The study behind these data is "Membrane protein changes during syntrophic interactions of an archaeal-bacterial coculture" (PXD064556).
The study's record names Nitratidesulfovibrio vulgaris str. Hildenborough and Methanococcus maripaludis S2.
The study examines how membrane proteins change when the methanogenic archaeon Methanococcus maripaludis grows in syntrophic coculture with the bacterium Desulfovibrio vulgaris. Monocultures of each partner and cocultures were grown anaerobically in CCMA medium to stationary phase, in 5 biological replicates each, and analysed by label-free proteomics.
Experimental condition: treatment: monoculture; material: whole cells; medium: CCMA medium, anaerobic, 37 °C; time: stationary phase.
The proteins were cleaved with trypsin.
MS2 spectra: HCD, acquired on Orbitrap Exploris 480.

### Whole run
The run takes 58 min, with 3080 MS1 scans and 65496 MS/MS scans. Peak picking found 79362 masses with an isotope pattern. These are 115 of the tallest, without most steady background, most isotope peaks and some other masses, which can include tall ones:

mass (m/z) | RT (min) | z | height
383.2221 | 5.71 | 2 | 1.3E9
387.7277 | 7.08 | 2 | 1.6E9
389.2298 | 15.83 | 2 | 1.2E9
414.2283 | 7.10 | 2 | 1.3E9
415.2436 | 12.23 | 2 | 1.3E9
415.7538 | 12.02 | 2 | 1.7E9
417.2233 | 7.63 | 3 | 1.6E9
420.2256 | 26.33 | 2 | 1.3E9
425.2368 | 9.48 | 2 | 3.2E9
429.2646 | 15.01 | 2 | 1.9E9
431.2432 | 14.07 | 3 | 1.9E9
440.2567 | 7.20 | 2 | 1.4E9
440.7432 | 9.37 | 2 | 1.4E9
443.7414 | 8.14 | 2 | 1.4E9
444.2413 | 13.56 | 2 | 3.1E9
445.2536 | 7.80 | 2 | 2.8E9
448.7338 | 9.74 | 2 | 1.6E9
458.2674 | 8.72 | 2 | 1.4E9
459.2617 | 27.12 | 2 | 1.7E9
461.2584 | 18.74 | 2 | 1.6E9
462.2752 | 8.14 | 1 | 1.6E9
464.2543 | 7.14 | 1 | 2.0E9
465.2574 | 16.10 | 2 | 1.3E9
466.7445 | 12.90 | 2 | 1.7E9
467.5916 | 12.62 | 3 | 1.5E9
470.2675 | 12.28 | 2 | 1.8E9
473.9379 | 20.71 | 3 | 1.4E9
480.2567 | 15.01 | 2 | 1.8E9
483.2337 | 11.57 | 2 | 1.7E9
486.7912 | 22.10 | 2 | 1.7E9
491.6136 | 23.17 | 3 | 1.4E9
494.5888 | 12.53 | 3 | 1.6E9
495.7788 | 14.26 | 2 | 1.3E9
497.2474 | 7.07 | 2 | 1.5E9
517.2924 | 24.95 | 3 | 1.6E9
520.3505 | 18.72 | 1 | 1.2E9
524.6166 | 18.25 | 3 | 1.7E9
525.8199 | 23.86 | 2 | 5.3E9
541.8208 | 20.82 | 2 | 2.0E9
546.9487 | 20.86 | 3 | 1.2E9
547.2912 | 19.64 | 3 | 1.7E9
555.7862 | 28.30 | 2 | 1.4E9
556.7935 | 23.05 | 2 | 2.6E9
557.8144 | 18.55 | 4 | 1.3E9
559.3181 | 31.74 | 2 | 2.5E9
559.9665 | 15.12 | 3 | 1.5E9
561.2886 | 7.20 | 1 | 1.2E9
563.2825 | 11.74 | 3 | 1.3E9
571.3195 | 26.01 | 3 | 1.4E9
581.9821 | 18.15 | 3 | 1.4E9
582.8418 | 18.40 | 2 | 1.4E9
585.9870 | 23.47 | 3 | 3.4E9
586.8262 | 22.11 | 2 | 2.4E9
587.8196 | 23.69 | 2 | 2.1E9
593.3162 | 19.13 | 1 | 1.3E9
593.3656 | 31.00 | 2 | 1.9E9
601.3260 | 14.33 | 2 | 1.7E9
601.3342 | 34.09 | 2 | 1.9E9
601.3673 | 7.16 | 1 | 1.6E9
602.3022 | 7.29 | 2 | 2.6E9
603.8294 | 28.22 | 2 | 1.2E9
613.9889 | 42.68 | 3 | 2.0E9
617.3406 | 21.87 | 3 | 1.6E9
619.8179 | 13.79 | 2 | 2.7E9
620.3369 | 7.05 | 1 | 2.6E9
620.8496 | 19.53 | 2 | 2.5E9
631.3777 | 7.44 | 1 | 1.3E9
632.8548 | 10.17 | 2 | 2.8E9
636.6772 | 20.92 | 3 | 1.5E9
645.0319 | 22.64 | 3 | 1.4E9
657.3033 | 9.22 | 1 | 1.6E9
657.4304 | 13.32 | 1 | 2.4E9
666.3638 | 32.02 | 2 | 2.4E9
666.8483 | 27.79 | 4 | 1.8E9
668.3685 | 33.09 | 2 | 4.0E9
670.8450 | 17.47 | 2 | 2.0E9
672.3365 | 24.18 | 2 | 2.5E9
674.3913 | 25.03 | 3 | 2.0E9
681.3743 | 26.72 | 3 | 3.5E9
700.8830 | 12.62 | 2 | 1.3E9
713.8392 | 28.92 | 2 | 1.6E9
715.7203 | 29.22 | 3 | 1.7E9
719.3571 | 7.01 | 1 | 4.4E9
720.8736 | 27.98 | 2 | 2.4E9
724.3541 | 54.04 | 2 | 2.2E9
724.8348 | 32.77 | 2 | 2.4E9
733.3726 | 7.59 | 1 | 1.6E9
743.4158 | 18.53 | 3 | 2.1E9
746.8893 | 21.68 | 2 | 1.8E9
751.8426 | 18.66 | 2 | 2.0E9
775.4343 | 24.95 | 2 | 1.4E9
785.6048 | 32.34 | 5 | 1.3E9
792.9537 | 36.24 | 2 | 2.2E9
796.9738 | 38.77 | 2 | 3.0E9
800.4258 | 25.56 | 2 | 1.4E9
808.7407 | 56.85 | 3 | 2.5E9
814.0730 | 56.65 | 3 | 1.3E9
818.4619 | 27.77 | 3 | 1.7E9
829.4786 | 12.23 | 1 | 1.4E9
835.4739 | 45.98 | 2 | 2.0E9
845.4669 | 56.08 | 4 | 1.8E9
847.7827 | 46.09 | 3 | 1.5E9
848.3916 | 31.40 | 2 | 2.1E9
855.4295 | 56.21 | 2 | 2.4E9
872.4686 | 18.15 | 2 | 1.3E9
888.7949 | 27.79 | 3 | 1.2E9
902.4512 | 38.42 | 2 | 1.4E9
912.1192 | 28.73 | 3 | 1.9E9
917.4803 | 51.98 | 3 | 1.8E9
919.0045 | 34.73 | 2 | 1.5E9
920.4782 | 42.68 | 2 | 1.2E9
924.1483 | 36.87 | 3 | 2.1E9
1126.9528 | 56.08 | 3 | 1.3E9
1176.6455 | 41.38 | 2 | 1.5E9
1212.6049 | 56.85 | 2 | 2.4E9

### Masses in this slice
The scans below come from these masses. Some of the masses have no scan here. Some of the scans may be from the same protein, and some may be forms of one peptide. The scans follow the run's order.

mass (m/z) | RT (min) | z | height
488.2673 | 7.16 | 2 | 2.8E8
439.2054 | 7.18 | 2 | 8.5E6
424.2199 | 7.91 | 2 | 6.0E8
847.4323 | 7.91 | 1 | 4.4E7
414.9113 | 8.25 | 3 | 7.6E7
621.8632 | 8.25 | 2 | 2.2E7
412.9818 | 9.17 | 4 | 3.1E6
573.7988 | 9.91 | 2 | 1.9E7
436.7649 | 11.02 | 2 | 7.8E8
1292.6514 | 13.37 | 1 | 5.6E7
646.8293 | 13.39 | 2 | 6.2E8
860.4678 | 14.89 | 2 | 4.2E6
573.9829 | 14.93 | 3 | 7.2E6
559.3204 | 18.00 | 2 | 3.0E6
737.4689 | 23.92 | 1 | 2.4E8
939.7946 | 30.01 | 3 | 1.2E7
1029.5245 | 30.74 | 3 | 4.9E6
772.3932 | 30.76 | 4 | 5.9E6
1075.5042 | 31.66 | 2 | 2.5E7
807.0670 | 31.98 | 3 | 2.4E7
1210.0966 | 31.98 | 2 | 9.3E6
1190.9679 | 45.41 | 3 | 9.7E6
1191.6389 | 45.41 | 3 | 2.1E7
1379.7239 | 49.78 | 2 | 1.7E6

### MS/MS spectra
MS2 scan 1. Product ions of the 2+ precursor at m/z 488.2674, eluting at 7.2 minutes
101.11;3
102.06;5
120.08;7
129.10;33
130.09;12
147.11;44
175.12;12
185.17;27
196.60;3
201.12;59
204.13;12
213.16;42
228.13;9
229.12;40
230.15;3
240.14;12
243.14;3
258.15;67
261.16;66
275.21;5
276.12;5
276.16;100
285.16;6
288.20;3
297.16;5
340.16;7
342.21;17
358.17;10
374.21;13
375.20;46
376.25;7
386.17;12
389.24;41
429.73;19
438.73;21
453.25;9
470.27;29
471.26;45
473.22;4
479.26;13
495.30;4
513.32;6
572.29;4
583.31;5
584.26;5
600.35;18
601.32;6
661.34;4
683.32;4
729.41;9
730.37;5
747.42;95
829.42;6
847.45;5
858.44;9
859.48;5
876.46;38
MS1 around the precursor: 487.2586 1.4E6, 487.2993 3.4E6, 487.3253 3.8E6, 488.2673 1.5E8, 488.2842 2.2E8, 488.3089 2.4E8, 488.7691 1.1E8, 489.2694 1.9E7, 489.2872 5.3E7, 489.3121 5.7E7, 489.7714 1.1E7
Call: VEFSHTKK
Reliability: 0.99
Protein: Large ribosomal subunit protein eL43 (rpl37ae, Q6M0M1)
Annotation:
y6: 747.42
a2: 201.12
y1: 147.11
b2: 229.12
y7: 876.46
y1-H2O: 129.10
y7²⁺: 438.73
y7-H2O²⁺: 429.73
y5: 600.35
y6²⁺: 374.21
precursor-H2O²⁺: 479.26
y1-NH3: 130.09
b3-H2O: 358.17
y6-H2O: 729.41
y7-H2O: 858.44
y3: 376.25
imm. F: 120.08
b7: 829.42
y4: 513.32
y2: 275.21
imm. E: 102.06
internal-FSHT: 473.22
y4-H2O: 495.30
b6-H2O: 683.32
imm. K: 101.11
internal-TK: 230.15

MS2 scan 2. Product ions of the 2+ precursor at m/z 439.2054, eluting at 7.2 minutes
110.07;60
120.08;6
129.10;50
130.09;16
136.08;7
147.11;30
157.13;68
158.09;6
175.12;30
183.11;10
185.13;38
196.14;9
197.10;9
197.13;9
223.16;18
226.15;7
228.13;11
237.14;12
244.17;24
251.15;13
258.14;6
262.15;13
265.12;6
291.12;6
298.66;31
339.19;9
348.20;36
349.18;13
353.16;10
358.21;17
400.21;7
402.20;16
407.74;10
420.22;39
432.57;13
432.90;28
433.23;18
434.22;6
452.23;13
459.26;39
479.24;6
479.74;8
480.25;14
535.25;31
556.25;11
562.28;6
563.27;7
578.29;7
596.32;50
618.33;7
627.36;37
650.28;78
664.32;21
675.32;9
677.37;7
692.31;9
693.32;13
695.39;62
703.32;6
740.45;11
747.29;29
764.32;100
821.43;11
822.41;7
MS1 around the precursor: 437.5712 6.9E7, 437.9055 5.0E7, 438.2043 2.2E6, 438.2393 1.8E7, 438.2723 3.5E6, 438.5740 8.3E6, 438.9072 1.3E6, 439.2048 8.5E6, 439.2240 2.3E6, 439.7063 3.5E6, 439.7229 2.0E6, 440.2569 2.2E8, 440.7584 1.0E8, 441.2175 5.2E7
Call: INDDASSR
Reliability: 0.99
Protein: Uncharacterized protein (MMP1021, Q6LYH0)
Annotation:
y7: 764.32
y6: 650.28
y4: 420.22
y5: 535.25
y1: 175.12
y7-NH3: 747.29
y2: 262.15
y3: 349.18
b2: 228.13
y1-NH3: 158.09

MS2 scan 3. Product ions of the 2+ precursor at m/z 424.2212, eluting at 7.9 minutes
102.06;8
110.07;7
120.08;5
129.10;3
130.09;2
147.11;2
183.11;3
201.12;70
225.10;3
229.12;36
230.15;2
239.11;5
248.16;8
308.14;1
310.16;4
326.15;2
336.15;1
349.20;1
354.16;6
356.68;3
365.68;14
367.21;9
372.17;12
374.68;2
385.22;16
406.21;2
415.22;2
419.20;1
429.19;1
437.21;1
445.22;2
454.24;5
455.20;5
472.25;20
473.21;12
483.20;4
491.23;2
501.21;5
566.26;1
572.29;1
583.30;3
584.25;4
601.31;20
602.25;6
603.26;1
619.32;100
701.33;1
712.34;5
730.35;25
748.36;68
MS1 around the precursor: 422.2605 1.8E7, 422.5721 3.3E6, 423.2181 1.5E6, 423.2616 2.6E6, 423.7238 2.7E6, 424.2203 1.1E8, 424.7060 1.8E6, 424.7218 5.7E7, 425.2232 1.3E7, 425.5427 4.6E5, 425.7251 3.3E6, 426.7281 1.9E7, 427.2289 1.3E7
Against scan 1, this peptide measures about 128.09 Da lighter. The peaks in common include that scan's b2 and y1. Shifted by that mass: scan 1's b7 to 701.33 (b6 here), y3 to 248.16 (y2 here), y4 to 385.22 (y3 here), y5 to 472.25 (y4 here), y6 to 619.32 (y5 here).
Call: VEFSHTK
Reliability: 0.99
Protein: Large ribosomal subunit protein eL43 (rpl37ae, Q6M0M1)
Annotation:
y5: 619.32
a2: 201.12
y6: 748.36
b2: 229.12
y6-H2O: 730.35
y5-H2O: 601.31
y4: 472.25
y3: 385.22
y6-H2O²⁺: 365.68
internal-FSH: 372.17
y3-H2O: 367.21
imm. E: 102.06
y2: 248.16
imm. H: 110.07
internal-FSH-H2O: 354.16
internal-HT: 239.11
y4-H2O: 454.24
internal-EFSH: 501.21
imm. F: 120.08
y5²⁺: 310.16
internal-SH: 225.10
y1-H2O: 129.10
y1: 147.11
internal-SHT: 326.15
y6²⁺: 374.68
y2-H2O: 230.15
precursor-H2O²⁺: 415.22
y1-NH3: 130.09
b6: 701.33
internal-SHT-H2O: 308.14

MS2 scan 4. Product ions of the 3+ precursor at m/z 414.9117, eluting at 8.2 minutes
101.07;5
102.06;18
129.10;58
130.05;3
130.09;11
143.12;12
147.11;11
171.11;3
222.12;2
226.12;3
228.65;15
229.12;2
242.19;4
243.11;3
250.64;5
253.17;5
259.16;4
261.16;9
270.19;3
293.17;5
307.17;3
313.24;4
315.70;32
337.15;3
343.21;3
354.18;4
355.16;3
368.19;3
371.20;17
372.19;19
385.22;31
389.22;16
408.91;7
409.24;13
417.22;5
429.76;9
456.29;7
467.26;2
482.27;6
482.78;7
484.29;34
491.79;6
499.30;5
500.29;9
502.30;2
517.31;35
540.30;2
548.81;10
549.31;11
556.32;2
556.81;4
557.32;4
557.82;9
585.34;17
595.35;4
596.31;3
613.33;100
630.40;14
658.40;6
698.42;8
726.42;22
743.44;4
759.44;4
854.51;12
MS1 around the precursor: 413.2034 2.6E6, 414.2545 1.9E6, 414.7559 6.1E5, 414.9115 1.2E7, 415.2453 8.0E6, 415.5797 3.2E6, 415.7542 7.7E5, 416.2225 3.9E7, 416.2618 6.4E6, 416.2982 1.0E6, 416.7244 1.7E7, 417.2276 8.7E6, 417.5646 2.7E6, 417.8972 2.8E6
Call: LRDVEIKQNK
Reliability: 0.99
Protein: Large ribosomal subunit protein eL43 (rpl37ae, Q6M0M1)
Annotation:
b5: 613.33
y1-H2O: 129.10
y4: 517.31
b4: 484.29
y5²⁺: 315.70
b3: 385.22
b6: 726.42
y3-NH3: 372.19
imm. E: 102.06
y3-H2O: 371.20
a5: 585.34
y3: 389.22
y5: 630.40
precursor-NH3³⁺: 409.24
b7: 854.51
y1-NH3: 130.09
y1: 147.11
b9²⁺: 548.81
y2: 261.16
y4-NH3: 500.29
y7²⁺: 429.76
a6: 698.42
a4: 456.29
b8-H2O²⁺: 482.78
precursor-H2O³⁺: 408.91
b8²⁺: 491.79
b2-NH3: 253.17
y4-NH3²⁺: 250.64
y4-H2O: 499.30
imm. Q: 101.07
y9-NH3²⁺: 556.81
y6: 759.44
y4²⁺: 259.16
internal-IK: 242.19
internal-QN: 243.11
b3-NH3: 368.19
b2: 270.19
y9-H2O²⁺: 556.32
b9-NH3²⁺: 540.30
b4-NH3: 467.26
internal-VE: 229.12

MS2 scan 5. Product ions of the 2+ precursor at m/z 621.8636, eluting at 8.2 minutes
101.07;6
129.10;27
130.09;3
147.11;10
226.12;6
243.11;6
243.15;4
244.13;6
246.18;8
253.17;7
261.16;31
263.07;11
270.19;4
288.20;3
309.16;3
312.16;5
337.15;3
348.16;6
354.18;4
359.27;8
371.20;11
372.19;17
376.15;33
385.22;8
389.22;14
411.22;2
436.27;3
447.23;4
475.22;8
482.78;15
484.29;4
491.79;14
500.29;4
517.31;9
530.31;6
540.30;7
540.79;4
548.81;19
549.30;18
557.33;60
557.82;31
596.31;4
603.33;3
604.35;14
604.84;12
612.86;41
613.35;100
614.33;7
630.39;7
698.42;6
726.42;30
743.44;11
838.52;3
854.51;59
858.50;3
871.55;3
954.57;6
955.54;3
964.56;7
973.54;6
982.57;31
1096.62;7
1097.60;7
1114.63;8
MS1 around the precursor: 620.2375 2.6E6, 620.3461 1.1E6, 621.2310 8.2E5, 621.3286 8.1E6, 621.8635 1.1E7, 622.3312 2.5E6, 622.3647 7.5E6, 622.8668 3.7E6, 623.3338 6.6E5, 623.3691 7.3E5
Same neutral mass as scan 4, at another charge and at about the same time. Recurring here: scan 4's b7, b8²⁺, b9²⁺, y1, y2, y3, y4 and y5.
Call: LRDVEIKQNK
Reliability: 0.99
Protein: Large ribosomal subunit protein eL43 (rpl37ae, Q6M0M1)
Annotation:
precursor-NH3²⁺: 613.35
b7: 854.51
precursor-H2O²⁺: 612.86
y2: 261.16
b8: 982.57
b6: 726.42
y1-H2O: 129.10
b9²⁺: 548.81
y3-NH3: 372.19
b8-H2O²⁺: 482.78
y3: 389.22
b8²⁺: 491.79
y3-H2O: 371.20
y1: 147.11
y4: 517.31
b3: 385.22
b9-NH3²⁺: 540.30
y5: 630.39
b8-H2O: 964.56
b9: 1096.62
b2-NH3: 253.17
y8: 973.54
y2-NH3: 244.13
a6: 698.42
a8: 954.57
imm. Q: 101.07
internal-QN: 243.11
b2: 270.19
b4: 484.29
y2-H2O: 243.15
y4-NH3: 500.29
y1-NH3: 130.09
y7: 858.50

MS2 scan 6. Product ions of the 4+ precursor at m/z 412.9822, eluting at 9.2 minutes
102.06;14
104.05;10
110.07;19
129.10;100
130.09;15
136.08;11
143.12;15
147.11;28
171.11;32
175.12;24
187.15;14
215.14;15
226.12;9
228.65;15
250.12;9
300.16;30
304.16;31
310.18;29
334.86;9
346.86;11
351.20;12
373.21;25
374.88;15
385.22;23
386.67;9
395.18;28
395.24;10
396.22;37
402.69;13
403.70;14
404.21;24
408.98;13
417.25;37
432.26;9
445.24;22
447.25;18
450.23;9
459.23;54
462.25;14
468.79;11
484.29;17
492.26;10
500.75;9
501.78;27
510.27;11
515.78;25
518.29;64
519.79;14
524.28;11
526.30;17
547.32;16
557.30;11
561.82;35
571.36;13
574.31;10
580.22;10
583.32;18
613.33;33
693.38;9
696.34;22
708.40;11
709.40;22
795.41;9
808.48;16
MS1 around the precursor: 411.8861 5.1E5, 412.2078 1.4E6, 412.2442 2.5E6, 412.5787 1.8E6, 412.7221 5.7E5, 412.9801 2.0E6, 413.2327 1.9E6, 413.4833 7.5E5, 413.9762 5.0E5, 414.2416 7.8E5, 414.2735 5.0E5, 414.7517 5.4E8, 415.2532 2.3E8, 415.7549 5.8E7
Compared with scan 4, this peptide measures about 406.19 Da heavier. Shared peaks include that scan's b3, b4, b5 and y1. Moved by the same mass, divided by the ion's charge: that scan's y3 to 795.41 (y6 here), y4²⁺ to 462.25 (y7²⁺ here).
Call: LRDVEIKQNKDYK
Reliability: 0.99
Protein: Large ribosomal subunit protein eL43 (rpl37ae, Q6M0M1)
Annotation:
y1-H2O: 129.10
b5: 613.33
y2: 310.18
y1: 147.11
b3: 385.22
b6-NH3: 709.40
y9²⁺: 583.32
b11³⁺: 447.25
b4: 484.29
y1-NH3: 130.09
imm. E: 102.06
y7²⁺: 462.25
b6-H2O: 708.40
imm. Y: 136.08
y8-NH3²⁺: 510.27
y9-H2O²⁺: 574.31
y6: 795.41

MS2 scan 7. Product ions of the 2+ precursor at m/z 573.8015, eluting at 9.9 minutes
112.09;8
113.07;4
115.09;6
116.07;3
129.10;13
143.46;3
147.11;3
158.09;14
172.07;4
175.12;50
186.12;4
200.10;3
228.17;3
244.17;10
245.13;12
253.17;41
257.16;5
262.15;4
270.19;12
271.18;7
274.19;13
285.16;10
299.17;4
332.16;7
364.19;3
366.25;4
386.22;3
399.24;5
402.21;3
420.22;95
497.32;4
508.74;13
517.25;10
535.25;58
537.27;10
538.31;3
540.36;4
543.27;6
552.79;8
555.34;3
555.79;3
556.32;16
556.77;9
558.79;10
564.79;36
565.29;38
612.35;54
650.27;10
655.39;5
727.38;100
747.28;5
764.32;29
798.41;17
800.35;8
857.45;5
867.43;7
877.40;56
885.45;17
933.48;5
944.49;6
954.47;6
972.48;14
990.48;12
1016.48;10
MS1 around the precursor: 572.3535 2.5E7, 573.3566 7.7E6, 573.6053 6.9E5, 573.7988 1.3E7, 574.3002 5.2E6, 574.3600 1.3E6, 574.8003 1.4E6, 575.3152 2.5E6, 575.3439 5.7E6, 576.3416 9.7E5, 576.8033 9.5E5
Compared with scan 2, this peptide measures about 269.19 Da heavier. Recurring here: that scan's y1, y2, y4, y5, y6 and y7. Moved by the same mass: that scan's b2 to 497.32 (b4 here).
Call: LRINDDASSR
Reliability: 0.99
Protein: Uncharacterized protein (MMP1021, Q6LYH0)
Annotation:
b6: 727.38
y4: 420.22
y5: 535.25
y8: 877.40
b5: 612.35
y1: 175.12
b2-NH3: 253.17
precursor-NH3²⁺: 565.29
precursor-H2O²⁺: 564.79
y7: 764.32
b8: 885.45
b7: 798.41
b9: 972.48
y1-NH3: 158.09
y9-NH3²⁺: 508.74
b2: 270.19
y2-NH3: 245.13
y6: 650.27
y9²⁺: 517.25
y9-NH3: 1016.48
imm. R-NH3: 112.09
b8-H2O: 867.43
y3-NH3: 332.16
a9: 944.49
b9-H2O: 954.47
a8: 857.45
b3-NH3: 366.25
y2: 262.15
b4: 497.32
b6²⁺: 364.19
y4-H2O: 402.21

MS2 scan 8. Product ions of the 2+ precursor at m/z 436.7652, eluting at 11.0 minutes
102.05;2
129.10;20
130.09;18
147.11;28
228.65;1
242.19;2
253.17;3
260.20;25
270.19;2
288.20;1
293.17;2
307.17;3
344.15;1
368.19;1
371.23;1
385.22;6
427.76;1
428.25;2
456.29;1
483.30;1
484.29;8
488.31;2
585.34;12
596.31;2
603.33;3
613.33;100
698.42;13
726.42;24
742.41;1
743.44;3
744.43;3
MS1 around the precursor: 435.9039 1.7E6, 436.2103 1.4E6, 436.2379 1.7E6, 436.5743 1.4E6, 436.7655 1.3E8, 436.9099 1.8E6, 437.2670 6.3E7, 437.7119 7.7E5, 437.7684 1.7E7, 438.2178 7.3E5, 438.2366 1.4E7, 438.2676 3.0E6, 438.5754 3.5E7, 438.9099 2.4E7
Against scan 5, this peptide measures about 370.20 Da lighter. The peaks in common include scan 5's b2, b3, b4, b6 and y1. Moved by the same mass: scan 5's y5 to 260.20 (y2 here), y7 to 488.31 (y4 here), y8 to 603.33 (y5 here).
Call: LRDVEIK
Reliability: 0.70
Protein: Large ribosomal subunit protein eL43 (rpl37ae, Q6M0M1), if the peptide is right
Annotation:
b5: 613.33
y1: 147.11
y2: 260.20
b6: 726.42
y1-H2O: 129.10
y1-NH3: 130.09
a6: 698.42
a5: 585.34
b4: 484.29
b3: 385.22
b5²⁺: 307.17
b2-NH3: 253.17
y5: 603.33
precursor-NH3²⁺: 428.25
imm. E: 102.05
y4: 488.31
y2-H2O: 242.19
b5-NH3: 596.31
b2: 270.19
a4: 456.29
y6-NH3: 742.41
precursor-H2O²⁺: 427.76
y3-H2O: 371.23
b3-NH3: 368.19
internal-DVE: 344.15

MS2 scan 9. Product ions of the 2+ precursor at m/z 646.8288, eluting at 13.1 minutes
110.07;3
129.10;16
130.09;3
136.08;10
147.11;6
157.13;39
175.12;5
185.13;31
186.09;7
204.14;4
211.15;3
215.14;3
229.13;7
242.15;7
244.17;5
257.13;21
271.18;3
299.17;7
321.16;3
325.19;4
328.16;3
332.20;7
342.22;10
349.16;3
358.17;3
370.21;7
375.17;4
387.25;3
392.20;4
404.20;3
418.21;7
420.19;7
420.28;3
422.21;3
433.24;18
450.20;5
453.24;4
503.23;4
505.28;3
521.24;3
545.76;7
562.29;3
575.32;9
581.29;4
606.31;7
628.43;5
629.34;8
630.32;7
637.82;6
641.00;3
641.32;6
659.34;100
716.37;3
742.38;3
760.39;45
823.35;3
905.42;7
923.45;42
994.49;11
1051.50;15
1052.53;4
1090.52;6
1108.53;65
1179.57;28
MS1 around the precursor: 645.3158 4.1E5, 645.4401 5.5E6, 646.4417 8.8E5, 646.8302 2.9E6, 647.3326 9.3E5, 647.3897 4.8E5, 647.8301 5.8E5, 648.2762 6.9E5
Call: IAGGAYTPETGAGK
Reliability: 0.99
Protein: Large ribosomal subunit protein eL43 (rpl37ae, Q6M0M1)
Annotation:
y7: 659.34
y12: 1108.53
y8: 760.39
y9: 923.45
a2: 157.13
b2: 185.13
y13: 1179.57
internal-AGGA: 257.13
y5: 433.24
y1-H2O: 129.10
y10: 994.49
imm. Y: 136.08
a5: 342.22
internal-AGG: 186.09
y12-H2O²⁺: 545.76
b4: 299.17
y4: 332.20
b3: 242.15
b5: 370.21
y1: 147.11
y7-H2O: 641.32
y12-H2O: 1090.52
precursor-H2O²⁺: 637.82
y2: 204.14
y6: 562.29
y1-NH3: 130.09
a4: 271.18
y8-H2O: 742.38

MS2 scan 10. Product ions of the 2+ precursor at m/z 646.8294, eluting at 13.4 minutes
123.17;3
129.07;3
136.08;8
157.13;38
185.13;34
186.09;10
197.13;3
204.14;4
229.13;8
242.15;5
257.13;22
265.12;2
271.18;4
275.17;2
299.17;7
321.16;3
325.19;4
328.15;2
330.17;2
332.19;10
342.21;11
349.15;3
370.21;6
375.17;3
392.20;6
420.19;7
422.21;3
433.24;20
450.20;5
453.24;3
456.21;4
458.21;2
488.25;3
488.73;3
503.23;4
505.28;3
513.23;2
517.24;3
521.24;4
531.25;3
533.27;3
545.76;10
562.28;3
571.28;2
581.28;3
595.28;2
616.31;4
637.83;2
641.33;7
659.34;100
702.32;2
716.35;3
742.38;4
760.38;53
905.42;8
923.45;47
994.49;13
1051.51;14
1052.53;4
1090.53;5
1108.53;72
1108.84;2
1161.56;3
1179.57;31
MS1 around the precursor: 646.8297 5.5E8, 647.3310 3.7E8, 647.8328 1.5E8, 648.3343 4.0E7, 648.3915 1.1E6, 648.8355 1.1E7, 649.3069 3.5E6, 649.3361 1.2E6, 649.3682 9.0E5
Same precursor as scan 9 and at about the same time. Recurring here: that scan's y5, y6, y7, y8, y9, y10, y12 and y13.
Call: IAGGAYTPETGAGK
Reliability: 0.99
Protein: Large ribosomal subunit protein eL43 (rpl37ae, Q6M0M1)
Annotation:
y7: 659.34
y12: 1108.53
y8: 760.38
y9: 923.45
a2: 157.13
b2: 185.13
y13: 1179.57
internal-AGGA: 257.13
y5: 433.24
y11: 1051.51
y10: 994.49
a5: 342.21
y12-H2O²⁺: 545.76
y4: 332.19
internal-AGG: 186.09
imm. Y: 136.08
b4: 299.17
y7-H2O: 641.33
b5: 370.21
y12-H2O: 1090.53
b3: 242.15
internal-PETGA: 456.21
y2: 204.14
b7-H2O: 616.31
y8-H2O: 742.38
a4: 271.18
y13-H2O²⁺: 581.28
b6: 533.27
internal-GGAY: 349.15
y6: 562.28
a6: 505.28
internal-AG: 129.07
y13-H2O: 1161.56
internal-YT: 265.12
y3: 275.17
internal-PETGAG: 513.23
internal-TPE: 328.15
precursor-H2O²⁺: 637.83
y7²⁺: 330.17

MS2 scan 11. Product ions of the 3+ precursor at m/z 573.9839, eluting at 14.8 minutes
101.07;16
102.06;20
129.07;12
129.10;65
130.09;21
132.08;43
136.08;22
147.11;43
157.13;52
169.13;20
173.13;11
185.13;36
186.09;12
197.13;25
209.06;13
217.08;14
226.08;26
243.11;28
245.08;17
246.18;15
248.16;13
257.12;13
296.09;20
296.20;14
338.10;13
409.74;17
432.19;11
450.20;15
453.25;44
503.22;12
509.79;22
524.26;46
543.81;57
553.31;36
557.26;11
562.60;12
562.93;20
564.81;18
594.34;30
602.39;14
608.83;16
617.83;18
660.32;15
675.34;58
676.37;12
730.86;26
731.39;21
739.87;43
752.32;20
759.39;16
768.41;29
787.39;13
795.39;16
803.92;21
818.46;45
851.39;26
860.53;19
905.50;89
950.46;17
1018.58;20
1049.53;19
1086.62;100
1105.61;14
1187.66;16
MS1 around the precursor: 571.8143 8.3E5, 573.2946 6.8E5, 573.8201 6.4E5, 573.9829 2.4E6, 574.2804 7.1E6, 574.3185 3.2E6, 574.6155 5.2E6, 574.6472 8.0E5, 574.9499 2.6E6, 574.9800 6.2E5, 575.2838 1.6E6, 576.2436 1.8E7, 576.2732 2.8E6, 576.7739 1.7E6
Against scan 10, the neutral mass is about 427.29 Da heavier. The peaks in common include scan 10's b2. Shifted by that mass, divided by the ion's charge: scan 10's y5 to 860.53 (y9 here), y7 to 1086.62 (y11 here), y7²⁺ to 543.81 (y11²⁺ here), y8 to 1187.66 (y12 here).
Call: IAGGAYTPETGAGKVVTK
Reliability: 0.90
Protein: Large ribosomal subunit protein eL43 (rpl37ae, Q6M0M1)
Annotation:
y11: 1086.62
y1-H2O: 129.10
y11²⁺: 543.81
a2: 157.13
y1: 147.11
b2: 185.13
y12²⁺: 594.34
y16²⁺: 768.41
imm. Y: 136.08
y15-NH3²⁺: 731.39
y17²⁺: 803.92
y1-NH3: 130.09
imm. E: 102.06
y9: 860.53
y12: 1187.66
y2: 248.16
internal-AGGA: 257.12
internal-AGG: 186.09
Probably co-isolated: NQEDESLSSEEKVVK, 3+, precursor 574.28. Ions: b2 243.11, y2 246.18, y5 602.39, y7 818.46, y8 905.50, y9 1018.58, y10 1105.61

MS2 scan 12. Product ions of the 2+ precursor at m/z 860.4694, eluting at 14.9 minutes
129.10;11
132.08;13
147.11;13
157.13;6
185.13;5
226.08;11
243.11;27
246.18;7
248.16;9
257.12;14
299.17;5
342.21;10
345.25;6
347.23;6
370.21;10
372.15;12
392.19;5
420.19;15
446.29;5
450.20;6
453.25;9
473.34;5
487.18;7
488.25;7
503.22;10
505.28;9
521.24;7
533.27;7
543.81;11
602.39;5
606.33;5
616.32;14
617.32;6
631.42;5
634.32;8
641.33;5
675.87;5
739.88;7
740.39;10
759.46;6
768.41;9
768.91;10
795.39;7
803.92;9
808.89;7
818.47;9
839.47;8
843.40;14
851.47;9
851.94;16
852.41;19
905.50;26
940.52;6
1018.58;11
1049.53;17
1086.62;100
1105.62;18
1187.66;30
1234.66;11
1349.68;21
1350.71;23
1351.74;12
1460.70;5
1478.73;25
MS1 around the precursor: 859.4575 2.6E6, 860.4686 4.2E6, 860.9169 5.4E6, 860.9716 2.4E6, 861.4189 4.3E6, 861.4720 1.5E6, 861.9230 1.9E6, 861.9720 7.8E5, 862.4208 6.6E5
The same neutral mass as scan 11, at another charge and at about the same time. Shared peaks include scan 11's b2, y1, y2, y11, y11²⁺, y12, y16²⁺ and y17²⁺.
Call: IAGGAYTPETGAGKVVTK
Reliability: 0.99
Protein: Large ribosomal subunit protein eL43 (rpl37ae, Q6M0M1)
Annotation:
y11: 1086.62
y12: 1187.66
y13: 1350.71
precursor-NH3²⁺: 851.94
internal-AGGA: 257.12
y1: 147.11
y1-H2O: 129.10
y11²⁺: 543.81
b5: 370.21
y16²⁺+i: 768.91
a5: 342.21
y17²⁺: 803.92
y16²⁺: 768.41
a6: 505.28
precursor-H2O²⁺: 851.47
y2: 248.16
b7: 634.32
b6: 533.27
a2: 157.13
y3: 347.23
b2: 185.13
y4: 446.29
a7: 606.33
y13²⁺: 675.87
b4: 299.17
y6: 631.42
Probably co-isolated: NQEDESLSSEEKVVK, 2+, precursor 860.92. Ions: b2 243.11, y2 246.18, y3 345.25, b3 372.15, y4 473.34, b4 487.18, y5 602.39, y7 818.47, y8 905.50, y9 1018.58, y10 1105.62, y11 1234.66, y12 1349.68, y13 1478.73

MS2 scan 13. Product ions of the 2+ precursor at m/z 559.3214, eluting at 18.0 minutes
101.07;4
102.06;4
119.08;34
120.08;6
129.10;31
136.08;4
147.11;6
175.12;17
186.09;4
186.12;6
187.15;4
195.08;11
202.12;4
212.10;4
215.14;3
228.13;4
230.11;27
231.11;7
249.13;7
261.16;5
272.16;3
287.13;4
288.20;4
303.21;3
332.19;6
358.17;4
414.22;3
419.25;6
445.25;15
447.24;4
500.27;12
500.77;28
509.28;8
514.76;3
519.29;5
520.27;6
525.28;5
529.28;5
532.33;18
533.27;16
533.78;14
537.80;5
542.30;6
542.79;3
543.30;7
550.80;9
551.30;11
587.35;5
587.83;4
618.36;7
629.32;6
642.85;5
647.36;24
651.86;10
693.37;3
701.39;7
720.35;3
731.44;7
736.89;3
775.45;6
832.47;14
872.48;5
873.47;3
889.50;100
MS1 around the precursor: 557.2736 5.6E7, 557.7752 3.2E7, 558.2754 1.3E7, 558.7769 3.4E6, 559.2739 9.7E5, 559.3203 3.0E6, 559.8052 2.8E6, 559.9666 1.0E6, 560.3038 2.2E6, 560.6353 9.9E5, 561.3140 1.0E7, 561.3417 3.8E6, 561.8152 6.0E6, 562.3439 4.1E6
Call: KNGSIVDTRK
Reliability: 0.80
Protein: Putative transcriptional regulator (HNP86_001891, A0A7J9NVM2), if the peptide is right
Annotation:
y1-H2O: 129.10
y6: 731.44
y5: 618.36
y1: 147.11
y4: 519.29
y2: 303.21

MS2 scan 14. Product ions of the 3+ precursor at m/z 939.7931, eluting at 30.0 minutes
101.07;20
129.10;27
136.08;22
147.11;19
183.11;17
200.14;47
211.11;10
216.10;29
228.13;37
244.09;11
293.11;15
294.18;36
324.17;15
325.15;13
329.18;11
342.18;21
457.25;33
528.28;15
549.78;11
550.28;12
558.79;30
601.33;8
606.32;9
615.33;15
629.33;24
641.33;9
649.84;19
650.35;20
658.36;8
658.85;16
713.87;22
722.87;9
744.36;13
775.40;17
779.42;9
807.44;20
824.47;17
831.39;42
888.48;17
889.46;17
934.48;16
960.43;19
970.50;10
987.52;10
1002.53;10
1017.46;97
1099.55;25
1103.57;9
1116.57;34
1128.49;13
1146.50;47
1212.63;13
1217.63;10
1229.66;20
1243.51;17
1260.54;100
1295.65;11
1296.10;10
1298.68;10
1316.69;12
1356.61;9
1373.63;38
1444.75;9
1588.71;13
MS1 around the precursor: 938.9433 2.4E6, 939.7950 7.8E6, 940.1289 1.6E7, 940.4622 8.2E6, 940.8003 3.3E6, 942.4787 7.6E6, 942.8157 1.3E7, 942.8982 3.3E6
Call: QVNPTKGVYEISQLNEGESDTAYFK
Reliability: 0.99
Protein: Uncharacterized protein (MMP1021, Q6LYH0)
Annotation:
y11: 1260.54
y9: 1017.46
a2: 200.14
y10: 1146.50
y7: 831.39
y12: 1373.63
b2: 228.13
y2: 294.18
b10: 1116.57
y3: 457.25
b10²⁺: 558.79
internal-SQ: 216.10
y1-H2O: 129.10
b10-NH3: 1099.55
y5: 629.33
imm. Y: 136.08
b13-H2O²⁺: 713.87
b3: 342.18
b12-H2O²⁺+i: 650.35
b8-NH3: 807.44
b11: 1229.66
a1: 101.07
y1: 147.11
b12-H2O²⁺: 649.84
y8: 960.43
b8: 824.47
y11-NH3: 1243.51
b12²⁺: 658.85
internal-YE: 293.11
b11²⁺: 615.33
b3-H2O: 324.17
y4: 528.28
y14: 1588.71
b11-NH3: 1212.63
b3-NH3: 325.15
y10-H2O: 1128.49
y6: 744.36
b12: 1316.69
b10-NH3²⁺: 550.28
internal-NE: 244.09
internal-ISQ: 329.18
b10-H2O²⁺: 549.78
b2-NH3: 211.11
b9: 987.52
b12-H2O: 1298.68
b9-NH3: 970.50
b13²⁺: 722.87
b14²⁺: 779.42
y12-NH3: 1356.61
b13: 1444.75
b11-H2O²⁺: 606.32

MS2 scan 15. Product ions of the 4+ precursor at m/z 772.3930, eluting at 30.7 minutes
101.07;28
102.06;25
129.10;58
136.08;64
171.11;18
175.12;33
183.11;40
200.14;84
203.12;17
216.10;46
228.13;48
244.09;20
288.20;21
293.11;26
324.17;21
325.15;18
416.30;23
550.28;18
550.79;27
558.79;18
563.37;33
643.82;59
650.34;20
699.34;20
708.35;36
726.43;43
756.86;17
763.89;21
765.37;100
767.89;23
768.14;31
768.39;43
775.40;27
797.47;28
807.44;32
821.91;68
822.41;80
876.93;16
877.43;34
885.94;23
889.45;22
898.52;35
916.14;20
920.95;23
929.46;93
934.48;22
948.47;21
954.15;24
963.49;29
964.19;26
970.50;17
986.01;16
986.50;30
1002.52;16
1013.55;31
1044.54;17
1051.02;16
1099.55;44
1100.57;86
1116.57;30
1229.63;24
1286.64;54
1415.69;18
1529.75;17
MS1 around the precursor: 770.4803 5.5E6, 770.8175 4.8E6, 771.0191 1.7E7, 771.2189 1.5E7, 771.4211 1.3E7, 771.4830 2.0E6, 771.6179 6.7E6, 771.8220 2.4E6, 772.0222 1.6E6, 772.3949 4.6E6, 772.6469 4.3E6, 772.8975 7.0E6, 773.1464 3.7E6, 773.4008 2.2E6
Compared with scan 14, the neutral mass is about 269.19 Da heavier. Recurring here: scan 14's b2, b10 and b10²⁺. Moved by the same mass: scan 14's y1 to 416.30 (y3 here), y2 to 563.37 (y4 here), y3 to 726.43 (y5 here), y4 to 797.47 (y6 here), y5 to 898.52 (y7 here).
Call: QVNPTKGVYEISQLNEGESDTAYFKLR
Reliability: 0.99
Protein: Uncharacterized protein (MMP1021, Q6LYH0)
Annotation:
y13²⁺: 765.37
y9: 1100.57
a2: 200.14
y14²⁺+i: 822.41
y14²⁺: 821.91
imm. Y: 136.08
y11²⁺: 643.82
y11: 1286.64
b2: 228.13
internal-SQ: 216.10
b10-NH3: 1099.55
y5: 726.43
precursor-NH3⁴⁺+i: 768.39
y12²⁺: 708.35
y7: 898.52
y15-NH3²⁺: 877.43
y4: 563.37
y1: 175.12
b8-NH3: 807.44
y8: 1013.55
precursor-NH3⁴⁺: 768.14
b10: 1116.57
y6: 797.47
a1: 101.07
y9²⁺: 550.79
internal-YE: 293.11
imm. E: 102.06
y15²⁺: 885.94
precursor-H2O⁴⁺: 767.89
y3: 416.30
b17-NH3²⁺: 920.95
b3-H2O: 324.17
y2: 288.20
y12-H2O²⁺: 699.34
b12-NH3²⁺: 650.34
internal-NE: 244.09
b3-NH3: 325.15
b10²⁺: 558.79
b10-NH3²⁺: 550.28
y12: 1415.69
y13-NH3²⁺: 756.86
b9-NH3: 970.50
y13: 1529.75
y17²⁺: 986.01
y15-H2O²⁺: 876.93

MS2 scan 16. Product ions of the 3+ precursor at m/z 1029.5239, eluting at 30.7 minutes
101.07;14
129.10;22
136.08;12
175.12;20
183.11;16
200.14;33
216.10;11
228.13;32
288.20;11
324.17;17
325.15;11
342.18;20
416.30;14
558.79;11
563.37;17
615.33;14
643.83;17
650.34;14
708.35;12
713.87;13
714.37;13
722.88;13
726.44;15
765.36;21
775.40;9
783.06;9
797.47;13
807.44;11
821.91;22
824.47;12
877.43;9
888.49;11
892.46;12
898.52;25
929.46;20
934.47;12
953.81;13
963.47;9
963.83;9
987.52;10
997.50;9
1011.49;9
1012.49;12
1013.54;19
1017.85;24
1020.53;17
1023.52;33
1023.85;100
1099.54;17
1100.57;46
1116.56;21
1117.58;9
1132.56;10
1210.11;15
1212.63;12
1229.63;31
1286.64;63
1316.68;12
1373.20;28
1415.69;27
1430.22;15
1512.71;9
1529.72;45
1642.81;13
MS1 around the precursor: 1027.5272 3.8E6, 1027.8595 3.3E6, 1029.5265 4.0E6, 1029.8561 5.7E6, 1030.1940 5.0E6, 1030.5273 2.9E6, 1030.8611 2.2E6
The same neutral mass as scan 15, at another charge and at about the same time. Recurring here: scan 15's y9, y11, y11²⁺, y12, y12²⁺, y13, y13²⁺ and y14²⁺.
Call: QVNPTKGVYEISQLNEGESDTAYFKLR
Reliability: 0.99
Protein: Uncharacterized protein (MMP1021, Q6LYH0)
Annotation:
precursor-NH3³⁺: 1023.85
y11: 1286.64
y9: 1100.57
y13: 1529.72
precursor-H2O³⁺: 1023.52
a2: 200.14
b2: 228.13
y24²⁺: 1373.20
y12: 1415.69
y7: 898.52
y14²⁺: 821.91
y13²⁺: 765.36
b10: 1116.56
y1: 175.12
b3: 342.18
y8: 1013.54
b10-NH3: 1099.54
y4: 563.37
b3-H2O: 324.17
y11²⁺: 643.83
y5: 726.44
y21²⁺: 1210.11
y25²⁺: 1430.22
y3: 416.30
b12-NH3²⁺: 650.34
a1: 101.07
b11²⁺: 615.33
y25³⁺: 953.81
b13-NH3²⁺: 714.37
y14: 1642.81
b13²⁺: 722.88
y6: 797.47
b13-H2O²⁺: 713.87
b8: 824.47
b16-NH3²⁺: 892.46
b12: 1316.68
imm. Y: 136.08
y12²⁺: 708.35
b11-NH3: 1212.63
b8-NH3: 807.44
y2: 288.20
b10²⁺: 558.79
internal-SQ: 216.10
b3-NH3: 325.15
b9: 987.52
y13-NH3: 1512.71
y15-NH3²⁺: 877.43

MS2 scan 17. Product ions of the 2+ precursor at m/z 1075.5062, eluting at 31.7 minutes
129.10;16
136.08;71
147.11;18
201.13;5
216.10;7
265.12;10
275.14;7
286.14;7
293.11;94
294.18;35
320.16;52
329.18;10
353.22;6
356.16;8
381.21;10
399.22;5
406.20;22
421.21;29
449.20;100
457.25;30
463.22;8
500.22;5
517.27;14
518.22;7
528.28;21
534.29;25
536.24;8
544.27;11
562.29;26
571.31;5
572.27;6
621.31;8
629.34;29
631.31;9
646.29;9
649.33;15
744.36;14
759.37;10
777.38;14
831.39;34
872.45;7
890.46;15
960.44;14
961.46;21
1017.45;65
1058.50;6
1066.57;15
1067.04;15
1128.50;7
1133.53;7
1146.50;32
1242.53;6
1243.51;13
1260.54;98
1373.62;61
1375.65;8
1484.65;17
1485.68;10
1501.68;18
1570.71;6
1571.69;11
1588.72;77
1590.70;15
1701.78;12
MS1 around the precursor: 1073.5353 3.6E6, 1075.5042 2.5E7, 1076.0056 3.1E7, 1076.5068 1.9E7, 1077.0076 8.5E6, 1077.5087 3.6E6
Compared with scan 14, the neutral mass is about 667.36 Da lighter. Recurring here: that scan's y6, y7, y8, y9, y10, y11, y12 and y14. Shifted by that mass: scan 14's b9 to 320.16 (b3 here), b10 to 449.20 (b4 here), b11 to 562.29 (b5 here), b12 to 649.33 (b6 here), b13 to 777.38 (b7 here).
Call: GVYEISQLNEGESDTAYFK
Reliability: 0.99
Protein: Uncharacterized protein (MMP1021, Q6LYH0)
Annotation:
b4: 449.20
y11: 1260.54
internal-YE: 293.11
y14: 1588.72
imm. Y: 136.08
y9: 1017.45
y12: 1373.62
b3: 320.16
y2: 294.18
y7: 831.39
y10: 1146.50
y3: 457.25
a4: 421.21
y5: 629.34
b5: 562.29
a5: 534.29
internal-YEI: 406.20
y4: 528.28
y13: 1501.68
y1: 147.11
y13-NH3: 1484.65
a2: 129.10
b8: 890.46
b6: 649.33
y6: 744.36
y8: 960.44
b7: 777.38
y11-NH3: 1243.51
y15: 1701.78
b5-H2O: 544.27
y14-NH3: 1571.69
internal-YE-CO: 265.12
internal-ISQ: 329.18
b7-H2O: 759.37
b6-H2O: 631.31
y10-H2O: 1128.50
b8-H2O: 872.45
b10: 1133.53
internal-SQ: 216.10
y14-H2O: 1570.71
y11-H2O: 1242.53
internal-IS: 201.13

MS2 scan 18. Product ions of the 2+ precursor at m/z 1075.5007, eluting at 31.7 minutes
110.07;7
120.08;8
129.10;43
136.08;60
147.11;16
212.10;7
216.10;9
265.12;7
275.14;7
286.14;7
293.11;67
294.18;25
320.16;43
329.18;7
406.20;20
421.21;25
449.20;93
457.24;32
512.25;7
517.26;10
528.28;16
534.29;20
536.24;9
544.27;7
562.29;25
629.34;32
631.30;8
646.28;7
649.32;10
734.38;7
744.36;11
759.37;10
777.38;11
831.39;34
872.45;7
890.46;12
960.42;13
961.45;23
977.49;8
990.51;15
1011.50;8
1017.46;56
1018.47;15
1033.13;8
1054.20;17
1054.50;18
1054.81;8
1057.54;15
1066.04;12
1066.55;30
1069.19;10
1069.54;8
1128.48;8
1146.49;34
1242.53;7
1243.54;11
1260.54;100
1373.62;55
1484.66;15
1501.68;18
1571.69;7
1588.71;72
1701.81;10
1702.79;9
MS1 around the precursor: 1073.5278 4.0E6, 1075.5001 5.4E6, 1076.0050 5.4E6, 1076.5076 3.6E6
The same precursor as scan 17 and at about the same time. Recurring here: scan 17's y7, y9, y10, y11, y12, y13, y14 and y15.
Call: GVYEISQLNEGESDTAYFK
Reliability: 0.99
Protein: Uncharacterized protein (MMP1021, Q6LYH0)
Annotation:
y11: 1260.54
b4: 449.20
y14: 1588.71
internal-YE: 293.11
imm. Y: 136.08
y9: 1017.46
y12: 1373.62
b3: 320.16
a2: 129.10
y10: 1146.49
y7: 831.39
y3: 457.24
y5: 629.34
b5: 562.29
y2: 294.18
a4: 421.21
internal-YEI: 406.20
a5: 534.29
y13: 1501.68
y4: 528.28
y1: 147.11
y13-NH3: 1484.66
b8: 890.46
b7: 777.38
y6: 744.36
y15: 1701.81
b7-H2O: 759.37
b6: 649.32
internal-SQ: 216.10
imm. F: 120.08
y10-H2O: 1128.48
b8-H2O: 872.45
internal-ISQ: 329.18
y14-NH3: 1571.69
internal-YE-CO: 265.12
y11-H2O: 1242.53

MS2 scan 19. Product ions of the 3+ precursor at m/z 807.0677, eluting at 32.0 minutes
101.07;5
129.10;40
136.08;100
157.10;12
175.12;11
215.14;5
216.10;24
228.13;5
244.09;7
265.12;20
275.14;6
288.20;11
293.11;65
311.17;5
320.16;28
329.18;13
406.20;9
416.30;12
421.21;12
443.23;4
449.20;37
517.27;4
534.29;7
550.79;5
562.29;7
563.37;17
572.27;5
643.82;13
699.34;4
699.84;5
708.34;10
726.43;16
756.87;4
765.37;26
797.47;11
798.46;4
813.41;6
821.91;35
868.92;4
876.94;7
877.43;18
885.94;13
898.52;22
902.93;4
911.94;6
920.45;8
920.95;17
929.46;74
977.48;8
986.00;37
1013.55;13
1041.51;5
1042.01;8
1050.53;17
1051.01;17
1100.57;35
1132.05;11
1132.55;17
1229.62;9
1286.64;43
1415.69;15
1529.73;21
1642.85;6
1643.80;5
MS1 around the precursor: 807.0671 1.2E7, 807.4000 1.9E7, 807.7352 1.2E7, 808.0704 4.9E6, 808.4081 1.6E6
Relative to scan 17, this peptide measures about 269.18 Da heavier. Recurring here: scan 17's b3, b4 and b5. Moved by the same mass: that scan's y1 to 416.30 (y3 here), y2 to 563.37 (y4 here), y3 to 726.43 (y5 here), y4 to 797.47 (y6 here), y5 to 898.52 (y7 here).
Call: GVYEISQLNEGESDTAYFKLR
Reliability: 0.99
Protein: Uncharacterized protein (MMP1021, Q6LYH0)
Annotation:
imm. Y: 136.08
y16²⁺: 929.46
internal-YE: 293.11
y11: 1286.64
a2: 129.10
b4: 449.20
y17²⁺: 986.00
y14²⁺: 821.91
y9: 1100.57
b3: 320.16
y13²⁺: 765.37
internal-SQ: 216.10
y7: 898.52
y13: 1529.73
internal-YE-CO: 265.12
y15-NH3²⁺: 877.43
y16-NH3²⁺: 920.95
y4: 563.37
y18²⁺: 1050.53
y5: 726.43
y12: 1415.69
y15²⁺: 885.94
y11²⁺: 643.82
y8: 1013.55
internal-ISQ: 329.18
b2: 157.10
a4: 421.21
y3: 416.30
y6: 797.47
y2: 288.20
y1: 175.12
y19²⁺: 1132.05
y12²⁺: 708.34
internal-YEI: 406.20
y10: 1229.62
y17-NH3²⁺: 977.48
y16-H2O²⁺: 920.45
y18-NH3²⁺: 1042.01
y15-H2O²⁺: 876.94
a5: 534.29
internal-NE: 244.09
b5: 562.29
y9²⁺: 550.79
internal-ISQ-H2O: 311.17
y18-H2O²⁺: 1041.51
imm. Q: 101.07
internal-LN: 228.13
y12-H2O²⁺+i: 699.84
internal-SQLN: 443.23
y12-H2O²⁺: 699.34

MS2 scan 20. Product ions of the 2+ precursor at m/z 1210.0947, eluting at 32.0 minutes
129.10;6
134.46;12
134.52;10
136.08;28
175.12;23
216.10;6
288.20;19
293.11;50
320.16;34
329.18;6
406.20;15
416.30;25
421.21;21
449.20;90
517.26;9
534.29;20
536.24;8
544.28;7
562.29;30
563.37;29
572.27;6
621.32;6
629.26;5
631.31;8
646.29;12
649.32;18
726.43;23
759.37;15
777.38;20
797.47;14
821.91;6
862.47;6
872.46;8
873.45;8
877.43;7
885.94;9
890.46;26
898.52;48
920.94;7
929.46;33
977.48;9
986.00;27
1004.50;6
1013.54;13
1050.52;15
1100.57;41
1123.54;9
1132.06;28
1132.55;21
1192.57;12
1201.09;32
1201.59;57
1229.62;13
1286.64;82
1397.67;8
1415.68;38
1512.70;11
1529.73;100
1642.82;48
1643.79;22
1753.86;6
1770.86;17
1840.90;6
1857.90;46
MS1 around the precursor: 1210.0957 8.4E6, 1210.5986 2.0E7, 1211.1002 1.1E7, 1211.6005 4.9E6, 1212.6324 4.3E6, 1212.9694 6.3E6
The same neutral mass as scan 19, in a different charge state and at about the same time. The peaks in common include that scan's y12, y13, y14²⁺, y15²⁺, y16²⁺, y17²⁺, y18²⁺ and y19²⁺.
Call: GVYEISQLNEGESDTAYFKLR
Reliability: 0.99
Protein: Uncharacterized protein (MMP1021, Q6LYH0)
Annotation:
y13: 1529.73
b4: 449.20
y11: 1286.64
precursor-NH3²⁺: 1201.59
internal-YE: 293.11
y7: 898.52
y14: 1642.82
y16: 1857.90
y9: 1100.57
y12: 1415.68
b3: 320.16
y16²⁺: 929.46
precursor-H2O²⁺: 1201.09
b5: 562.29
y4: 563.37
imm. Y: 136.08
y19²⁺: 1132.06
y17²⁺: 986.00
b8: 890.46
y3: 416.30
y1: 175.12
y5: 726.43
a4: 421.21
b7: 777.38
a5: 534.29
y2: 288.20
b6: 649.32
y15: 1770.86
y18²⁺: 1050.52
b7-H2O: 759.37
internal-YEI: 406.20
y6: 797.47
y8: 1013.54
y10: 1229.62
y13-NH3: 1512.70
y15²⁺: 885.94
y19-NH3²⁺: 1123.54
y17-NH3²⁺: 977.48
b8-H2O: 872.46
y12-H2O: 1397.67
b6-H2O: 631.31
y16-NH3²⁺: 920.94
b5-H2O: 544.28
y15-NH3²⁺: 877.43
internal-ISQ: 329.18
a2: 129.10
y14²⁺: 821.91
internal-SQ: 216.10
a8: 862.47
b9: 1004.50

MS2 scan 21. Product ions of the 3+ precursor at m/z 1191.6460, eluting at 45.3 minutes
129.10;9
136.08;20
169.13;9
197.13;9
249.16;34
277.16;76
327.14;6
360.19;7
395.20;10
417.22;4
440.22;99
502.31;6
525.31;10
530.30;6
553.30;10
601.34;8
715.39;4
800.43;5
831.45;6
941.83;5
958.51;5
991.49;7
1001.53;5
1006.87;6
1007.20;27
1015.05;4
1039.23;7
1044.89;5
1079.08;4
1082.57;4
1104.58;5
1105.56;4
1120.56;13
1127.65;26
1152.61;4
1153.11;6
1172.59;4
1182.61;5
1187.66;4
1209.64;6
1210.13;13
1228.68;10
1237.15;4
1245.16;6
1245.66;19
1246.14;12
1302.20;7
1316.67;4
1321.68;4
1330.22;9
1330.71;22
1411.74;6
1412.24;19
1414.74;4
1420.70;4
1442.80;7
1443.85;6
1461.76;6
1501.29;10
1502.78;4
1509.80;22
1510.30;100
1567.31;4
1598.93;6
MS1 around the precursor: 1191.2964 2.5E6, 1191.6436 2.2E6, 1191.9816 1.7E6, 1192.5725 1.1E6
Call: IYYIPVYGLANFEIN[Deamidated]SDGVTLTPAKTENVQIK at M+1
Reliability: 0.80
Competing matches: IYYIPVYGLANFEINSDGVTLTPAKTENVQIK at M+2 - 0.05
The 1 Da shift has two readings: isotope or deamidation.
Protein: Uncharacterized protein (MMP1021, Q6LYH0)
Annotation for the leading candidate:
y28²⁺: 1510.30
b3: 440.22
b2: 277.16
a2: 249.16
y10: 1127.65
y25²⁺: 1330.71
imm. Y: 136.08
y26²⁺: 1412.24
y23²⁺: 1245.66
y22²⁺: 1210.13
y11: 1228.68
a4: 525.31
y28-H2O²⁺: 1501.29
b4: 553.30
internal-PV: 197.13
internal-PV-CO: 169.13
y1-H2O: 129.10
y13: 1442.80
internal-PVY: 360.19
y24²⁺: 1302.20
internal-PVYGL: 530.30
y7: 831.45
y21²⁺: 1153.11
internal-YY: 327.14
y15: 1598.93
y27²⁺: 1461.76
y29³⁺: 1044.89
y18²⁺: 958.51
internal-PVYG: 417.22
y25-H2O²⁺: 1321.68
b12: 1414.74
y23-NH3²⁺: 1237.15
y19²⁺: 1015.05

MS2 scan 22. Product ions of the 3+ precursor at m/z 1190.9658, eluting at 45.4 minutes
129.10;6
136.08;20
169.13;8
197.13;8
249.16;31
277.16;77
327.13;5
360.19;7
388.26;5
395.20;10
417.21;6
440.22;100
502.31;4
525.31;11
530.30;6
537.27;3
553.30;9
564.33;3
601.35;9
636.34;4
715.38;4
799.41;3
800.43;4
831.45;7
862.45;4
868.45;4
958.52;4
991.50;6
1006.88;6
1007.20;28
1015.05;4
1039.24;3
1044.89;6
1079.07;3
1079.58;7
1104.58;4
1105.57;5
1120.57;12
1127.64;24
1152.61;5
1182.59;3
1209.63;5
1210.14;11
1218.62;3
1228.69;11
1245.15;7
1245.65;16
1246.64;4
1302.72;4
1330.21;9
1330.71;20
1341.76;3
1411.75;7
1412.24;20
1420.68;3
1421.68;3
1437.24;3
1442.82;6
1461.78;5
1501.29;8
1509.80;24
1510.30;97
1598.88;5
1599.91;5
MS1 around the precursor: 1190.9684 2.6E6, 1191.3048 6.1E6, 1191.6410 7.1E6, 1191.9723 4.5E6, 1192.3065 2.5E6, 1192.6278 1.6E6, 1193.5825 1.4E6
Call: IYYIPVYGLANFEINSDGVTLTPAKTENVQIK
Reliability: 0.99
Protein: Uncharacterized protein (MMP1021, Q6LYH0)
Annotation:
b3: 440.22
b2: 277.16
a2: 249.16
y10: 1127.64
y28²⁺: 1509.80
y25²⁺+i: 1330.71
b26-H2O²⁺: 1412.24
imm. Y: 136.08
y23²⁺+i: 1245.65
a4: 525.31
y22²⁺+i: 1210.14
y11: 1228.69
y25²⁺: 1330.21
b4: 553.30
internal-PV-CO: 169.13
internal-PV: 197.13
y28-NH3²⁺: 1501.29
y20²⁺+i: 1079.58
y26²⁺: 1411.75
y23²⁺: 1245.15
y7: 831.45
internal-PVY: 360.19
internal-PVYGL: 530.30
internal-PVYG: 417.21
y1-H2O: 129.10
y13: 1442.82
y3: 388.26
internal-YY: 327.13
y22²⁺: 1209.63
y21²⁺: 1152.61
y12: 1341.76
y10²⁺: 564.33
y20²⁺: 1079.07
internal-YYIP: 537.27

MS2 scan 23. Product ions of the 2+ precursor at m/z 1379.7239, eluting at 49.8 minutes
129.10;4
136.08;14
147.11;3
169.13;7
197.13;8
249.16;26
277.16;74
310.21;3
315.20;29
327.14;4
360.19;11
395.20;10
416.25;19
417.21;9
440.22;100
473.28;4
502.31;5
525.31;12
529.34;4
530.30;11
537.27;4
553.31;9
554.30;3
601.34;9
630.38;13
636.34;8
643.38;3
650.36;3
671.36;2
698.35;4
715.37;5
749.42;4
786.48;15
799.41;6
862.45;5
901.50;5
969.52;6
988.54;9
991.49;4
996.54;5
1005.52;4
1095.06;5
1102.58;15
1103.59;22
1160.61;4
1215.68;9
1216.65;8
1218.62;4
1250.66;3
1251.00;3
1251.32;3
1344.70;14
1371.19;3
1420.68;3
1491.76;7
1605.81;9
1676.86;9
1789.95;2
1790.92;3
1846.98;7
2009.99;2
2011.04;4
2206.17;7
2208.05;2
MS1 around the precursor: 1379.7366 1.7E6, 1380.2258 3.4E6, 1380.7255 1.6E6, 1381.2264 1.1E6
Against scan 22, the neutral mass is about 812.44 Da lighter. Shared peaks include that scan's b2, b3 and b4. Moved by the same mass, divided by the ion's charge: scan 22's y10 to 315.20 (y3 here), y11 to 416.25 (y4 here), y13 to 630.38 (y6 here), y26²⁺ to 1005.52 (y19²⁺ here), y28²⁺ to 1103.59 (y21²⁺ here).
Call: IYYIPVYGLANFEINSDGVTLTPAK
Reliability: 0.99
Protein: Uncharacterized protein (MMP1021, Q6LYH0)
Annotation:
b3: 440.22
b2: 277.16
y3: 315.20
a2: 249.16
y21²⁺: 1103.59
y4: 416.25
y11: 1102.58
y8: 786.48
imm. Y: 136.08
y13: 1344.70
y6: 630.38
a4: 525.31
internal-PVYGL: 530.30
internal-PVY: 360.19
y15: 1605.81
y10: 988.54
y16: 1676.86
internal-PVYGLA: 601.34
y12: 1215.68
b4: 553.31
internal-PV: 197.13
y21: 2206.17
internal-PV-CO: 169.13
y14: 1491.76
y18: 1846.98
b8: 969.52
y9: 901.50
y21-NH3²⁺: 1095.06
internal-YYIP: 537.27
b6: 749.42
internal-YIPV: 473.28
y5: 529.34
y19²⁺: 1005.52
internal-YY: 327.14
y1-H2O: 129.10
y1: 147.11
precursor-NH3²⁺: 1371.19
b5: 650.36
internal-IPV: 310.21
b11-NH3: 1250.66
y17: 1789.95
y19: 2009.99

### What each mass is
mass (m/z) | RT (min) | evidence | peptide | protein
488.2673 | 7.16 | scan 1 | VEFSHTKK | rpl37ae
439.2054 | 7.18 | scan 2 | INDDASSR | Uncharacterized protein (Q6LYH0)
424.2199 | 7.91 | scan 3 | VEFSHTK | rpl37ae
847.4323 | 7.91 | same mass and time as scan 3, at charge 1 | VEFSHTK | rpl37ae
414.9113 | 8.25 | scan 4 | LRDVEIKQNK | rpl37ae
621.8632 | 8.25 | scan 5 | LRDVEIKQNK | rpl37ae
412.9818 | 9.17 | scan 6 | LRDVEIKQNKDYK | rpl37ae
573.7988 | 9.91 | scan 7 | LRINDDASSR | Uncharacterized protein (Q6LYH0)
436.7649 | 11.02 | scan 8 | LRDVEIK (uncertain) | rpl37ae, if the peptide is right
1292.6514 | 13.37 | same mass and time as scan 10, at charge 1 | IAGGAYTPETGAGK | rpl37ae
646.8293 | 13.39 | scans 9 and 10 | IAGGAYTPETGAGK | rpl37ae
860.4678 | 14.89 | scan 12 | IAGGAYTPETGAGKVVTK | rpl37ae
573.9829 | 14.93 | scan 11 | IAGGAYTPETGAGKVVTK | rpl37ae
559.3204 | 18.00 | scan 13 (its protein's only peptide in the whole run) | KNGSIVDTRK (uncertain) | Putative transcriptional regulator (A0A7J9NVM2), if the peptide is right (rests on one peptide)
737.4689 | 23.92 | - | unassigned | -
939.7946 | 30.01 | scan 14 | QVNPTKGVYEISQLNEGESDTAYFK | Uncharacterized protein (Q6LYH0)
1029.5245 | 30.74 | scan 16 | QVNPTKGVYEISQLNEGESDTAYFKLR | Uncharacterized protein (Q6LYH0)
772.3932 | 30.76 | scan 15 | QVNPTKGVYEISQLNEGESDTAYFKLR | Uncharacterized protein (Q6LYH0)
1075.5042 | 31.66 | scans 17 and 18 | GVYEISQLNEGESDTAYFK | Uncharacterized protein (Q6LYH0)
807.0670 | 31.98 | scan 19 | GVYEISQLNEGESDTAYFKLR | Uncharacterized protein (Q6LYH0)
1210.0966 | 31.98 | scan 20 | GVYEISQLNEGESDTAYFKLR | Uncharacterized protein (Q6LYH0)
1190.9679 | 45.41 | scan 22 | IYYIPVYGLANFEINSDGVTLTPAKTENVQIK | Uncharacterized protein (Q6LYH0)
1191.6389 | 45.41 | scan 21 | IYYIPVYGLANFEIN[Deamidated]SDGVTLTPAKTENVQIK at M+1 (uncertain) | Uncharacterized protein (Q6LYH0)
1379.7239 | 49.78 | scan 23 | IYYIPVYGLANFEINSDGVTLTPAK | Uncharacterized protein (Q6LYH0)

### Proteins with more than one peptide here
- Scans 1, 3, 4, 5, 6, 9, 10, 11 and 12: 6 peptides of Large ribosomal subunit protein eL43 (rpl37ae, Q6M0M1). These scans cover residues 2-9, 28-40 and 66-83 of its 96 residues. Scan 8 may belong here too.
- Scans 2, 7, 14, 15, 16, 17, 18, 19, 20, 21, 22 and 23: 8 peptides of Uncharacterized protein (MMP1021, Q6LYH0). These scans cover residues 75-109 and 139-170 of its 523 residues.